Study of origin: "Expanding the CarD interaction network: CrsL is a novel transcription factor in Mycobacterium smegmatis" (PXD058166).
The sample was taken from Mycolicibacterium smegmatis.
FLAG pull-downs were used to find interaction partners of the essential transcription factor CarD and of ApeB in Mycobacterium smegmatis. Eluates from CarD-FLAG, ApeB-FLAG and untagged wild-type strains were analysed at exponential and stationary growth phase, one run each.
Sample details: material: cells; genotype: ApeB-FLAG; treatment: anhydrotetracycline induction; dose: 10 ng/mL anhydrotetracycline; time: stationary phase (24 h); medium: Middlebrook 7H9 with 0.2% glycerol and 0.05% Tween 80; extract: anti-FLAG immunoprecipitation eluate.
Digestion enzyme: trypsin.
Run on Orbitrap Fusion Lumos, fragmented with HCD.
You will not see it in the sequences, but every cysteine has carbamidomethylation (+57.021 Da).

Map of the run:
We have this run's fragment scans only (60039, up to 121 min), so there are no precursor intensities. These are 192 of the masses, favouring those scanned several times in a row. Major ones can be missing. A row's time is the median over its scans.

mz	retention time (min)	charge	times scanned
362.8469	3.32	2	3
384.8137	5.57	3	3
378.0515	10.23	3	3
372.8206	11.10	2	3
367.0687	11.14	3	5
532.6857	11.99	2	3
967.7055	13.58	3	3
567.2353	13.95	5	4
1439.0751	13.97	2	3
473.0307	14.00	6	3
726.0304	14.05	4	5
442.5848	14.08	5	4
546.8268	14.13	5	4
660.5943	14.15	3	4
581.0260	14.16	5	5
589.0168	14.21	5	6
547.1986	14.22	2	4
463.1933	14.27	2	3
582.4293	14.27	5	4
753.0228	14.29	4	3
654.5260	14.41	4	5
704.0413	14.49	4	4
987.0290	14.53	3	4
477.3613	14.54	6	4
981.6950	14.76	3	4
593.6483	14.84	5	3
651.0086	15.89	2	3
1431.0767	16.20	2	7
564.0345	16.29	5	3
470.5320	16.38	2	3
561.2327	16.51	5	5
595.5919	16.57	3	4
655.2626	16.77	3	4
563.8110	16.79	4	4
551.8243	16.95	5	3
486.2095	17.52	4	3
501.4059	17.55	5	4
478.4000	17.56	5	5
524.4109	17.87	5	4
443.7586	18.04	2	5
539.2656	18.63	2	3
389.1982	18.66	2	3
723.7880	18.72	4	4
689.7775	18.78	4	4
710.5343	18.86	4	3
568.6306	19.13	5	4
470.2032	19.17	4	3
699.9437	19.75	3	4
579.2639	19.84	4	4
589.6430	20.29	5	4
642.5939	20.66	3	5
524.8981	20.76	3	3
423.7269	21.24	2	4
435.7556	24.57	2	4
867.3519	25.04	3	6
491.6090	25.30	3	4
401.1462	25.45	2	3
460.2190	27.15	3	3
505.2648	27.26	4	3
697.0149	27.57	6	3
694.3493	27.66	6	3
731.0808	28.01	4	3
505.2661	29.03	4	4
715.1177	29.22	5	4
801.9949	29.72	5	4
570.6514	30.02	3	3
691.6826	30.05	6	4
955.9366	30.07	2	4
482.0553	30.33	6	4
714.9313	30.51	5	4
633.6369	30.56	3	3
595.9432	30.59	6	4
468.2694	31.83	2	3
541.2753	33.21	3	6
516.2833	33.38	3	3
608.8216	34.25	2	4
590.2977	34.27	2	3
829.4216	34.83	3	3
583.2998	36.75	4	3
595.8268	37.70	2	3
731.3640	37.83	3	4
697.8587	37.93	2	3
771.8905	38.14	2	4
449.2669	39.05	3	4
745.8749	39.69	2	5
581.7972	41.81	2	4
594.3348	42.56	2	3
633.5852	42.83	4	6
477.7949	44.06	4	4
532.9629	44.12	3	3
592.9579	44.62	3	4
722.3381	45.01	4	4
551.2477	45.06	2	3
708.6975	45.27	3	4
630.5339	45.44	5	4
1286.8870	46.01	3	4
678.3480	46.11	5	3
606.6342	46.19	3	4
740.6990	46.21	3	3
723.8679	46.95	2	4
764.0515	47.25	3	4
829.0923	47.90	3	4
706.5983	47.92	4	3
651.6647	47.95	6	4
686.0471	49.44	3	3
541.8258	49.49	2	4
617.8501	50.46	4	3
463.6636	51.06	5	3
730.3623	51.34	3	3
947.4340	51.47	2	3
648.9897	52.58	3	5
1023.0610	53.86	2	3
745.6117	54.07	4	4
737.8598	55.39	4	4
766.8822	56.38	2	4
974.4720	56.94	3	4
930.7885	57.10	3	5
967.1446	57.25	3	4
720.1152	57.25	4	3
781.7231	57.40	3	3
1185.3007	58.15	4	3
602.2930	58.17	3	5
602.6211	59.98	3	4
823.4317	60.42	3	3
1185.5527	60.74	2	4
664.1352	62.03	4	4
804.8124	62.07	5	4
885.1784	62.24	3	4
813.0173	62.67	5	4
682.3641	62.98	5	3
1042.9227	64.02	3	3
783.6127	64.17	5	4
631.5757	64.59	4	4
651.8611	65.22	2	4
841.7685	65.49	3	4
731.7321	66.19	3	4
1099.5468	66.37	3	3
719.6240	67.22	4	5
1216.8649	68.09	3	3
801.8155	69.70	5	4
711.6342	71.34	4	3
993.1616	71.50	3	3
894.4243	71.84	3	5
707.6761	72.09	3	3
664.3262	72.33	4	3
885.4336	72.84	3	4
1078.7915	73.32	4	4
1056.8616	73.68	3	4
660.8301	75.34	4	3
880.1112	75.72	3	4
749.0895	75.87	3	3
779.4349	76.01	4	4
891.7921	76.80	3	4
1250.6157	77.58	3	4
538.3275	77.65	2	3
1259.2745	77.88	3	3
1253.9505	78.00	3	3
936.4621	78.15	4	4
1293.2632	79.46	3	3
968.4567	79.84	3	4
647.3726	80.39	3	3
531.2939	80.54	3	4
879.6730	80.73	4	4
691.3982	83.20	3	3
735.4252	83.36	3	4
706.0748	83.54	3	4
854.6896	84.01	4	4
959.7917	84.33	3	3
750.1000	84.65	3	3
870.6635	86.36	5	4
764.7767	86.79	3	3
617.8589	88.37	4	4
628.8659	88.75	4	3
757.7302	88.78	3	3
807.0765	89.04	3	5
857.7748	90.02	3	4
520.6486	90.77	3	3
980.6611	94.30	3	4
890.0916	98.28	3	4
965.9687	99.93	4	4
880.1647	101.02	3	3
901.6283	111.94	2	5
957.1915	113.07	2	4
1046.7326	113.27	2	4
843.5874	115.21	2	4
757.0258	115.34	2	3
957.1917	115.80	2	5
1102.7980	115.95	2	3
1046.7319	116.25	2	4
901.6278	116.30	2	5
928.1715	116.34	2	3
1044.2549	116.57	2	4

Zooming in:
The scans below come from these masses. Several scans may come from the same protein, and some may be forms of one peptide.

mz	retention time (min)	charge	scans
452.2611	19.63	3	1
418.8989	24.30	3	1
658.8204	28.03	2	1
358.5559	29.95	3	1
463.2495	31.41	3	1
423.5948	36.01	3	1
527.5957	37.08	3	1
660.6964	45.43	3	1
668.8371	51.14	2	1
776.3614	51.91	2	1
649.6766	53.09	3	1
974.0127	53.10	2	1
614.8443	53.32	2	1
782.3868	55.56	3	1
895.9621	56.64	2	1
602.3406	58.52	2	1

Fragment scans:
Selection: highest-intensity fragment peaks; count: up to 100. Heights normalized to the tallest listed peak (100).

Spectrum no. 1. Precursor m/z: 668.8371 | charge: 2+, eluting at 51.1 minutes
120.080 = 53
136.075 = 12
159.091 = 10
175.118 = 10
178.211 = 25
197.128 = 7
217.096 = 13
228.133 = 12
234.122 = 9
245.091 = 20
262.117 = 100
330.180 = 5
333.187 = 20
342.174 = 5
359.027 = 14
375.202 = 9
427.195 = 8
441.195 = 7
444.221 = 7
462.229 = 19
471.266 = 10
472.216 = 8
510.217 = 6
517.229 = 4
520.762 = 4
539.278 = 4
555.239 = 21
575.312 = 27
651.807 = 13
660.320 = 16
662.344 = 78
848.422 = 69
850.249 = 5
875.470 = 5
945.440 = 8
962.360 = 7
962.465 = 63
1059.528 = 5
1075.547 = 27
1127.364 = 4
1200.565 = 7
Peak labels: 175.118 (y1 +R); 333.187 (y3 +GT); 462.229 (y4 +E); 575.312 (y5 +I); 662.344 (y6 +S); 848.422 (y7 +W); 962.465 (y8 +N); 1075.547 (y9 +L); 262.117 (b2 +FN); 375.202 (b3 +L); 444.221 (y4-H2O); 945.440 (y8-NH3); 245.091 (b2-NH3); 472.216 (b4-NH3); 234.122 (a2); 660.320 (precursor-NH3^2); 228.133 (int(NL)); 342.174 (int(NLN)); 120.080 (Imm-F); 159.091 (Imm-W)
ID: FNLNWSIEGTR (secure, 99%)
From: Acyltransferase plsB1 (MSMEI_4586, I7FQL6)

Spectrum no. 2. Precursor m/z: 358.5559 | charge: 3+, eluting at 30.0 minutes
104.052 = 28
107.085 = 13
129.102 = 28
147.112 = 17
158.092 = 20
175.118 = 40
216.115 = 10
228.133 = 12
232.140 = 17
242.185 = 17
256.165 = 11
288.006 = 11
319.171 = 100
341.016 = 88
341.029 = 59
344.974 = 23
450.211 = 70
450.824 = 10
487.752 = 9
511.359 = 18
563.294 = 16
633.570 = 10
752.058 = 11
Peak labels: 175.118 (y1 +R); 232.140 (y2 +G); 319.171 (y3 +S); 450.211 (y4 +M); 563.294 (y5 +L); 242.185 (b2 +LK); 511.359 (b5 +VVA); 158.092 (y1-NH3); 104.052 (Imm-M)
ID: LKVVALMSGR (probable, 95%)
From: Acyltransferase plsB1 (MSMEI_4586, I7FQL6)

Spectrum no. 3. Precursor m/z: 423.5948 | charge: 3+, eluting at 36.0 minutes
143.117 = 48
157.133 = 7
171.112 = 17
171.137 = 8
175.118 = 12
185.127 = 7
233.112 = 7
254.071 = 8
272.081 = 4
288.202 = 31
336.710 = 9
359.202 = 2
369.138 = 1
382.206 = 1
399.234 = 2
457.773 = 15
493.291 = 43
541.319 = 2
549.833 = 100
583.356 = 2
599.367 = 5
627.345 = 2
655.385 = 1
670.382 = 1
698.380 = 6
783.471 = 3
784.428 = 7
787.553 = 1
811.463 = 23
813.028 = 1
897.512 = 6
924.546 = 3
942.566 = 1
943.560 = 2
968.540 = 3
Peak labels: 175.118 (y1 +R); 288.202 (y2 +L); 336.710 (y5^2 +RVE); 457.773 (y7^2 +IE); 493.291 (y8^2 +A); 549.833 (y9^2 +L); 599.367 (y10^2 +V); 171.112 (b2 +AV); 399.234 (y3-H2O); 655.385 (y5-NH3); 784.428 (y6-NH3); 897.512 (y7-NH3); 968.540 (y8-NH3); 541.319 (y9-NH3^2); 143.117 (a2); 157.133 (int(LA-CO)); 185.127 (int(LA))
ID: AVLAIERVELR (secure, 99%)
From: Acyltransferase plsB1 (MSMEI_4586, I7FQL6)

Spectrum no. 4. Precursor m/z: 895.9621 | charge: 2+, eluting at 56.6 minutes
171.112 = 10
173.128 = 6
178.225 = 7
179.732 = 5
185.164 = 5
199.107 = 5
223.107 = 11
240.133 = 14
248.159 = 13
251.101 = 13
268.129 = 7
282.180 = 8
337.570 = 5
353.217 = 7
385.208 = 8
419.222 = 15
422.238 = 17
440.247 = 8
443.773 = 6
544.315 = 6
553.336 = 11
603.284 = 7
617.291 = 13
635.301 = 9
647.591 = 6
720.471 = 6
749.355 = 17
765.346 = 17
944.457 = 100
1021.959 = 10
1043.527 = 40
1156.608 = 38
Peak labels: 944.457 (y8); 1043.527 (y9 +V); 1156.608 (y10 +I); 251.101 (b2 +SY); 635.301 (b6); 617.291 (b6-H2O); 223.107 (a2); 171.112 (int(VA)); 385.208 (int(LDGV))
ID: SYLDGVIVPVAMQENR (probable, 90%)
From: Acyltransferase plsB1 (MSMEI_4586, I7FQL6)

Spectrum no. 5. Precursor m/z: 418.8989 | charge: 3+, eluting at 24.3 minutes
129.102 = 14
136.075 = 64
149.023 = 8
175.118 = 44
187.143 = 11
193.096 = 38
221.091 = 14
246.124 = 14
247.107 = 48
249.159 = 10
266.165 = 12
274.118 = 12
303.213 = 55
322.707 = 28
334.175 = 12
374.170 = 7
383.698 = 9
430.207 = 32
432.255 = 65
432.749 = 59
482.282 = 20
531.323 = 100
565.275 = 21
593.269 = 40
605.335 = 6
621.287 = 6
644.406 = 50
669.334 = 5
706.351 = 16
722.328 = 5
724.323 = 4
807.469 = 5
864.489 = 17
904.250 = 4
Peak labels: 175.118 (y1 +R); 303.213 (y2 +K); 432.255 (y3 +E); 531.323 (y4 +V); 266.165 (y4^2); 644.406 (y5 +L); 322.707 (y5^2); 807.469 (y6 +Y); 864.489 (y7 +G); 432.749 (y7^2); 482.282 (y8^2 +V); 274.118 (b2-H2O); 374.170 (b3-NH3); 430.207 (b4-H2O); 593.269 (b5-H2O); 706.351 (b6-H2O); 193.096 (int(GY-CO)); 221.091 (int(GY)); 334.175 (int(GYL)); 136.075 (Imm-Y)
ID: QYVGYLVEKR (secure, 99%)
From: Acyltransferase plsB1 (MSMEI_4586, I7FQL6)

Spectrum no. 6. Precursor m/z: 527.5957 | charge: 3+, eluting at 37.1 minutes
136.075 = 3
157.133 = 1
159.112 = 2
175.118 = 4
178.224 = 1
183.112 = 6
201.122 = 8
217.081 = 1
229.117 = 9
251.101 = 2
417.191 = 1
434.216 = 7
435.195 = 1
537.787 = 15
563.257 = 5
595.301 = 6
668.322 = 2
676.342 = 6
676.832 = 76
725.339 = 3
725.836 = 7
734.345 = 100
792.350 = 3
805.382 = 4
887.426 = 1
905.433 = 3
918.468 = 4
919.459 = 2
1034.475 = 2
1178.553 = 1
Peak labels: 175.118 (y1 +R); 434.216 (y3 +QM); 563.257 (y4 +E); 676.342 (y5 +I); 805.382 (y6 +E); 918.468 (y7 +I); 537.787 (y8^2 +R); 595.301 (y9^2 +D); 676.832 (y10^2 +Y); 734.345 (y11^2 +D); 229.117 (b2 +ID); 905.433 (b7); 417.191 (y3-NH3); 668.322 (y10-NH3^2); 725.339 (y11-H2O^2); 725.836 (y11-NH3^2); 887.426 (b7-H2O); 201.122 (a2); 435.195 (int(YDR)); 136.075 (Imm-Y)
ID: IDYDRIEIEQMR (secure, 99%)
From: Acyltransferase plsB1 (MSMEI_4586, I7FQL6)

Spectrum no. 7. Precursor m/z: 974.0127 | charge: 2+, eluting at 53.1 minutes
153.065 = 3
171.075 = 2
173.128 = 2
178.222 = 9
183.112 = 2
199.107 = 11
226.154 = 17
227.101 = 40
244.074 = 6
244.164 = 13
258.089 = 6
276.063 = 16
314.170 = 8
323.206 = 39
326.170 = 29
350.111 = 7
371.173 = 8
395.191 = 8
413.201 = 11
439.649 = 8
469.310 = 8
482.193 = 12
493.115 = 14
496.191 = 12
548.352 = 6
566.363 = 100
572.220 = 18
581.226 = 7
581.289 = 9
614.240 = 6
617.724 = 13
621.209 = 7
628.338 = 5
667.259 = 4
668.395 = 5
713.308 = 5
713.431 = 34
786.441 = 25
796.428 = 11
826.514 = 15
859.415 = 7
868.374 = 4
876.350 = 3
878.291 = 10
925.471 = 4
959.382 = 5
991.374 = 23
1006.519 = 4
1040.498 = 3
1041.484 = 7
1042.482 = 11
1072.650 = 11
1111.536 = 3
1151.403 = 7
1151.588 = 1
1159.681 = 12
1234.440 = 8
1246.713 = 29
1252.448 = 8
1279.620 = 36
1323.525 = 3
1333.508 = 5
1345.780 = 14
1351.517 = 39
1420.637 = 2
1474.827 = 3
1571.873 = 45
Peak labels: 628.338 (y6); 796.428 (y8 +PA); 925.471 (y9 +E); 1040.498 (y10 +D); 1111.536 (y11 +A); 1279.620 (y13 +PA); 314.170 (b3 +VDV); 668.395 (b6 +LQL); 1151.588 (b11)
ID: VDVLQLPAADEPAPGDLAR (probable, 90%)
From: Acyltransferase plsB1 (MSMEI_4586, I7FQL6)
Likely interfering peptide: DCGCKPCICTVPEVSSVFIFPPKPK/3 at m/z 974.80, with 244.164 (y2); 276.063 (b2); 469.310 (y4); 493.115 (b4); 566.363 (y5); 621.209 (b5); 713.431 (y6); 826.514 (y7); 878.291 (b7); 991.374 (b8); 1072.650 (y9); 1151.403 (b9); 1159.681 (y10); 1246.713 (y11); 1252.448 (b10); 1345.780 (y12); 1351.517 (b11); 1474.827 (y13); 1571.873 (y14)

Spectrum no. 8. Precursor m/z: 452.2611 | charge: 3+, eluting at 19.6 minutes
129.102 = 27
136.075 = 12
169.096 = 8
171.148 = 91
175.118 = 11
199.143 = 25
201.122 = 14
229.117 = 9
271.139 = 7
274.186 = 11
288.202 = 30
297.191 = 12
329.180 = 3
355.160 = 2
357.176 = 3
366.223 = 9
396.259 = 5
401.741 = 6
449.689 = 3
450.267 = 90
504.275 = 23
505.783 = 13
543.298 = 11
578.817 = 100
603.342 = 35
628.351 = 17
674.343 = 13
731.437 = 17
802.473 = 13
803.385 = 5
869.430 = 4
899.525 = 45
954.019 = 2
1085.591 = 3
Peak labels: 175.118 (y1 +R); 288.202 (y2 +L); 504.275 (y4 +SE); 603.342 (y5 +V); 731.437 (y6 +K); 366.223 (y6^2); 802.473 (y7 +A); 401.741 (y7^2); 899.525 (y8 +P); 450.267 (y8^2); 1085.591 (y10 +GE); 543.298 (y10^2); 578.817 (y11^2 +A); 628.351 (y12^2 +V); 199.143 (b2 +VV); 505.783 (y9-H2O^2); 171.148 (a2); 169.096 (int(PA)); 297.191 (int(PAK)); 355.160 (int(AGEP)); 357.176 (int(VAGE)); 396.259 (int(PAKV))
ID: VVAGEPAKVSELR (secure, 99%)
From: Acyltransferase plsB1 (MSMEI_4586, I7FQL6)

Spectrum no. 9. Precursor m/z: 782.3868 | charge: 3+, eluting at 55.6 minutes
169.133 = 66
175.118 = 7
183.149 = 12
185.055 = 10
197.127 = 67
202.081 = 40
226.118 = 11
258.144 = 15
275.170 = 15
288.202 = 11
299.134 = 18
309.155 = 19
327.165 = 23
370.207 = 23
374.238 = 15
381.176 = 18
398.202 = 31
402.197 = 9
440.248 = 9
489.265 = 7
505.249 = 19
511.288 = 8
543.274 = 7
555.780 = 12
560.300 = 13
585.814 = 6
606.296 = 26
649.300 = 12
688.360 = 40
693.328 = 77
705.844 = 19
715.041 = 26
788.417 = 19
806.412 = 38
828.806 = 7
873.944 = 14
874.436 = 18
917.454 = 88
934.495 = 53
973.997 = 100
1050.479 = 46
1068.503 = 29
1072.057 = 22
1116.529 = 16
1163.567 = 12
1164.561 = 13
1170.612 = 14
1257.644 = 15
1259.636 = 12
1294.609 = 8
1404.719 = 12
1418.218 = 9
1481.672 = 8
Peak labels: 175.118 (y1 +R); 505.249 (y4 +GWS); 606.296 (y5 +T); 693.328 (y6 +S); 806.412 (y7 +L); 1050.479 (y9 +DE); 1163.567 (y10 +L); 1294.609 (y11 +M); 1116.529 (y21^2); 440.248 (b5); 705.844 (b14^2); 1164.561 (b12-H2O); 183.149 (a2); 226.118 (int(PGA)); 327.165 (int(PGAT))
ID: IPGATPEKAGEMLDELSTGWSR (secure, 99%)
From: Acyltransferase plsB1 (MSMEI_4586, I7FQL6)

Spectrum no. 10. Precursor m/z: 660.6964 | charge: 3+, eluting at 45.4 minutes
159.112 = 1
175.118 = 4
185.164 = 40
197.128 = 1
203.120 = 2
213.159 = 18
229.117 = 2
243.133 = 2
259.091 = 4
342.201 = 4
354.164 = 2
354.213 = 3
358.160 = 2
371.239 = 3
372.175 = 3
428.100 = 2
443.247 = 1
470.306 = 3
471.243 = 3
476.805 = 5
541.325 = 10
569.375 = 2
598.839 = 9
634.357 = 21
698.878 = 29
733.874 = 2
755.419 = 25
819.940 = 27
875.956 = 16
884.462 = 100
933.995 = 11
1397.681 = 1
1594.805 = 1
Peak labels: 175.118 (y1 +R); 371.239 (y3 +PV); 470.306 (y4 +V); 569.375 (y5 +V); 476.805 (y8^2 +NRL); 541.325 (y9^2 +E); 598.839 (y10^2 +D); 634.357 (y11^2 +A); 698.878 (y12^2 +E); 755.419 (y13^2 +L); 819.940 (y14^2 +E); 884.462 (y15^2 +E); 933.995 (y16^2 +V); 213.159 (b2 +LV); 342.201 (b3 +E); 471.243 (b4 +E); 354.213 (y3-NH3); 875.956 (y15-NH3^2); 185.164 (a2); 443.247 (a4); 197.128 (int(VP)); 229.117 (int(VE)); 243.133 (int(EL)); 259.091 (int(EE)); 354.164 (int(EEL-H2O)); 358.160 (int(VEE)); 372.175 (int(EEL))
ID: LVEELEADENRLVVPVR (secure, 99%)
From: Acyltransferase plsB1 (MSMEI_4586, I7FQL6)

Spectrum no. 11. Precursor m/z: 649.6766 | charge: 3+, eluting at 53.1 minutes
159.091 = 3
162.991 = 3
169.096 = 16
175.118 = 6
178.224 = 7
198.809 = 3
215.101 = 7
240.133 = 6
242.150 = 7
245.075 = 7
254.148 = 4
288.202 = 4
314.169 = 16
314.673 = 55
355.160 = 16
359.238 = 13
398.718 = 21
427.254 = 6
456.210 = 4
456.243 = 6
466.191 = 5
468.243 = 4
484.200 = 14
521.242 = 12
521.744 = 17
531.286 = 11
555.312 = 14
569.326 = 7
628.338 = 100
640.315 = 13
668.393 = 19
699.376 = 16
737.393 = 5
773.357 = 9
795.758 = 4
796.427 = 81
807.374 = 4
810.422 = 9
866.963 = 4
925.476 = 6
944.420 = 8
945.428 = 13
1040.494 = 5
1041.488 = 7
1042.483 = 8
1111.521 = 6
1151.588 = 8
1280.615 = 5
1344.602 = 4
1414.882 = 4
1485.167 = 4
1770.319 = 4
Same neutral mass as scan 7, in a different charge state and at about the same time. Shared peaks include scan 7's b3, b6, b11, y6, y8, y9 and y10.
Peak labels: 175.118 (y1 +R); 359.238 (y3 +LA); 531.286 (y5 +GD); 628.338 (y6 +P); 314.673 (y6^2); 699.376 (y7 +A); 796.427 (y8 +P); 398.718 (y8^2); 925.476 (y9 +E); 1040.494 (y10 +D); 640.315 (y13^2 +PAA); 866.963 (y17^2); 215.101 (b2 +VD); 314.169 (b3 +V); 427.254 (b4 +L); 555.312 (b5 +Q); 668.393 (b6 +L); 1151.588 (b11); 169.096 (int(PA)); 240.133 (int(PAA)); 242.150 (int(LQ)); 245.075 (int(DE)); 355.160 (int(PAAD)); 456.243 (int(DVLQ)); 484.200 (int(PAADE))
ID: VDVLQLPAADEPAPGDLAR (secure, 99%)
From: Acyltransferase plsB1 (MSMEI_4586, I7FQL6)

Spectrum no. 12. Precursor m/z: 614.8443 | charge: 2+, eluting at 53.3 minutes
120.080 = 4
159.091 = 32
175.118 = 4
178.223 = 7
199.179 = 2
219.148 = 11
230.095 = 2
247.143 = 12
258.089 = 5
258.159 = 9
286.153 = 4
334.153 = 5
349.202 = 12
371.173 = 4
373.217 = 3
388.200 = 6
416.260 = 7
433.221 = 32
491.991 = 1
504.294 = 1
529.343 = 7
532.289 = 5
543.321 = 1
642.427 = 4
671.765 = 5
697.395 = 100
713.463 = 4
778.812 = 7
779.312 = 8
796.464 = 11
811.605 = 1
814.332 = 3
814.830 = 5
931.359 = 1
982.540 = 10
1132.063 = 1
Peak labels: 175.118 (y1 +R); 373.217 (y3 +PT); 543.321 (y5 +GL); 697.395 (y7 +PG); 349.202 (y7^2); 796.464 (y8 +V); 982.540 (y9 +W); 247.143 (b2 +VF); 433.221 (b3 +W); 532.289 (b4 +V); 219.148 (a2); 504.294 (a4); 258.159 (int(WV-CO)); 286.153 (int(WV)); 334.153 (int(FW)); 120.080 (Imm-F); 159.091 (Imm-W)
ID: VFWVPGGLPTR (secure, 99%)
From: Acyltransferase plsB1 (MSMEI_4586, I7FQL6)
Likely interfering peptide: SAHTDYESHDQAVDALALILQR/4 at m/z 614.06, with 416.260 (y3); 529.343 (y4); 642.427 (y5); 713.463 (y6)

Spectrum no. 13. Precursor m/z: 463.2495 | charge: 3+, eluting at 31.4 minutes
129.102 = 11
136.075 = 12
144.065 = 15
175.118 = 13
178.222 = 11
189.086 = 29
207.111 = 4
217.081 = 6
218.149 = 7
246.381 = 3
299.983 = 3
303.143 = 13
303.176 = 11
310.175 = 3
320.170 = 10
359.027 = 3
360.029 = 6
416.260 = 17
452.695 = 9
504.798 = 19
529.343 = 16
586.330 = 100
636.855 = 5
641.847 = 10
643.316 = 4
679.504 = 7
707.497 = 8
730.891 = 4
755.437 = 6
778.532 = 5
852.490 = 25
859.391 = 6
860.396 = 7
Peak labels: 175.118 (y1 +R); 303.176 (y2 +Q); 416.260 (y3 +L); 529.343 (y4 +I); 755.437 (y6 +PE); 852.490 (y7 +P); 504.798 (y8^2 +R); 586.330 (y9^2 +Y); 636.855 (y10^2 +T); 217.081 (b2 +DT); 859.391 (b7); 189.086 (a2); 320.170 (int(YR)); 136.075 (Imm-Y)
ID: DTYRPPEILQR (secure, 99%)
From: Acyltransferase plsB1 (MSMEI_4586, I7FQL6)

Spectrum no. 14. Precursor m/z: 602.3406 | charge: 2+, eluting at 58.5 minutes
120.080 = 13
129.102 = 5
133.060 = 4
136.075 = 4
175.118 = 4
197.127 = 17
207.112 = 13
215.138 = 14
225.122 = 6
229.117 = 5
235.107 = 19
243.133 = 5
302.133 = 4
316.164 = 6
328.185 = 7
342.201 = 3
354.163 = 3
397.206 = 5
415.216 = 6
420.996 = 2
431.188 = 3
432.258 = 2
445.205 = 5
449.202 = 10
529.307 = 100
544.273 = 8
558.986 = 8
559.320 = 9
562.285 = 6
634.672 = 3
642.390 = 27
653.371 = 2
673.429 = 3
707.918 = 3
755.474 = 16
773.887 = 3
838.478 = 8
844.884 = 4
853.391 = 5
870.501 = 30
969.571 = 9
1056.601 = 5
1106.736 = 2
Peak labels: 175.118 (y1 +R); 432.258 (y4 +SLG); 529.307 (y5 +P); 642.390 (y6 +I); 755.474 (y7 +L); 870.501 (y8 +D); 969.571 (y9 +V); 1056.601 (y10 +S); 235.107 (b2 +FS); 449.202 (b4 +VD); 562.285 (b5 +L); 316.164 (b3-H2O); 431.188 (b4-H2O); 544.273 (b5-H2O); 207.112 (a2); 229.117 (int(DL)); 302.133 (int(SVD)); 328.185 (int(VDL)); 342.201 (int(DLI)); 415.216 (int(SVDL)); 120.080 (Imm-F)
ID: FSVDLIPSLGR (secure, 99%)
From: Acyltransferase plsB1 (MSMEI_4586, I7FQL6)

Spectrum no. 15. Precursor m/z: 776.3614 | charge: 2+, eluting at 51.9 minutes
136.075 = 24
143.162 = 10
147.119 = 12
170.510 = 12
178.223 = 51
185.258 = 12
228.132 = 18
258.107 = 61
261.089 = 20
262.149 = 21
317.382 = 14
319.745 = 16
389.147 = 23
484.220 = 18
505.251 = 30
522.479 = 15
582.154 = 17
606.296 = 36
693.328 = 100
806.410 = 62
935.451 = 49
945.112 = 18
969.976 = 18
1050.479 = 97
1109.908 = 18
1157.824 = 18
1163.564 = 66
Relative to scan 9, this peptide measures about 793.43 Da lighter. Shared peaks include that scan's y4, y5, y6, y7, y9 and y10.
Peak labels: 262.149 (y2 +SR); 505.251 (y4 +GW); 606.296 (y5 +T); 693.328 (y6 +S); 806.410 (y7 +L); 935.451 (y8 +E); 1050.479 (y9 +D); 1163.564 (y10 +L); 258.107 (b3 +AGE); 389.147 (b4 +M); 484.220 (b5-H2O); 261.089 (int(EM))
ID: AGEMLDELSTGWSR (secure, 99%)
From: Acyltransferase plsB1 (MSMEI_4586, I7FQL6)

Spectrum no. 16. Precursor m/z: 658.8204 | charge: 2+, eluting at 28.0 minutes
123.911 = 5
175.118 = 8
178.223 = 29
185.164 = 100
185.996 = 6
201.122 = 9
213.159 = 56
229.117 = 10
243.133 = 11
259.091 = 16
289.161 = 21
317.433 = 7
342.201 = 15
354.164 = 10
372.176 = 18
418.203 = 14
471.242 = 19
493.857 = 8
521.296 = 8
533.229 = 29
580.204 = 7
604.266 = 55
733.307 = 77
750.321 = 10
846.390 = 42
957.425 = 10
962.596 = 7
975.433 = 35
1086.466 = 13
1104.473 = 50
Relative to scan 10, the neutral mass is about 663.44 Da lighter. The peaks in common include scan 10's b2, b3, b4 and y1.
Peak labels: 175.118 (y1 +R); 289.161 (y2 +N); 418.203 (y3 +E); 533.229 (y4 +D); 604.266 (y5 +A); 733.307 (y6 +E); 846.390 (y7 +L); 975.433 (y8 +E); 1104.473 (y9 +E); 213.159 (b2 +LV); 342.201 (b3 +E); 471.242 (b4 +E); 957.425 (y8-H2O); 1086.466 (y9-H2O); 185.164 (a2); 201.122 (int(VE-CO)); 229.117 (int(VE)); 243.133 (int(EL)); 259.091 (int(EE)); 354.164 (int(EEL-H2O)); 372.176 (int(EEL))
ID: LVEELEADENR (secure, 99%)
From: Acyltransferase plsB1 (MSMEI_4586, I7FQL6)

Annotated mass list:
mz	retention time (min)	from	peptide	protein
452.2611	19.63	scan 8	VVAGEPAKVSELR	Acyltransferase plsB1 (I7FQL6)
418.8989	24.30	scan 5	QYVGYLVEKR	Acyltransferase plsB1 (I7FQL6)
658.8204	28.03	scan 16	LVEELEADENR	Acyltransferase plsB1 (I7FQL6)
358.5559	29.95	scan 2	LKVVALMSGR	Acyltransferase plsB1 (I7FQL6)
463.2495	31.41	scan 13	DTYRPPEILQR	Acyltransferase plsB1 (I7FQL6)
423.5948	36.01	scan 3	AVLAIERVELR	Acyltransferase plsB1 (I7FQL6)
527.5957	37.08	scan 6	IDYDRIEIEQMR	Acyltransferase plsB1 (I7FQL6)
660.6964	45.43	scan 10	LVEELEADENRLVVPVR	Acyltransferase plsB1 (I7FQL6)
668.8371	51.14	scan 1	FNLNWSIEGTR	Acyltransferase plsB1 (I7FQL6)
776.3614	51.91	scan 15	AGEMLDELSTGWSR	Acyltransferase plsB1 (I7FQL6)
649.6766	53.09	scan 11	VDVLQLPAADEPAPGDLAR	Acyltransferase plsB1 (I7FQL6)
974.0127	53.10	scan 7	VDVLQLPAADEPAPGDLAR	Acyltransferase plsB1 (I7FQL6)
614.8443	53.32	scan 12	VFWVPGGLPTR	Acyltransferase plsB1 (I7FQL6)
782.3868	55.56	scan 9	IPGATPEKAGEMLDELSTGWSR	Acyltransferase plsB1 (I7FQL6)
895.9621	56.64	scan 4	SYLDGVIVPVAMQENR	Acyltransferase plsB1 (I7FQL6)
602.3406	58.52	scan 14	FSVDLIPSLGR	Acyltransferase plsB1 (I7FQL6)

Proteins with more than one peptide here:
- Scans 1, 2, 3, 4, 5, 6, 7, 8, 9, 10, 11, 12, 13, 14, 15 and 16: 15 peptides of Acyltransferase plsB1 (MSMEI_4586, I7FQL6). These scans cover residues 49-116, 128-140, 163-173, 202-234, 245-256, 272-287 and 331-351 of its 786 residues.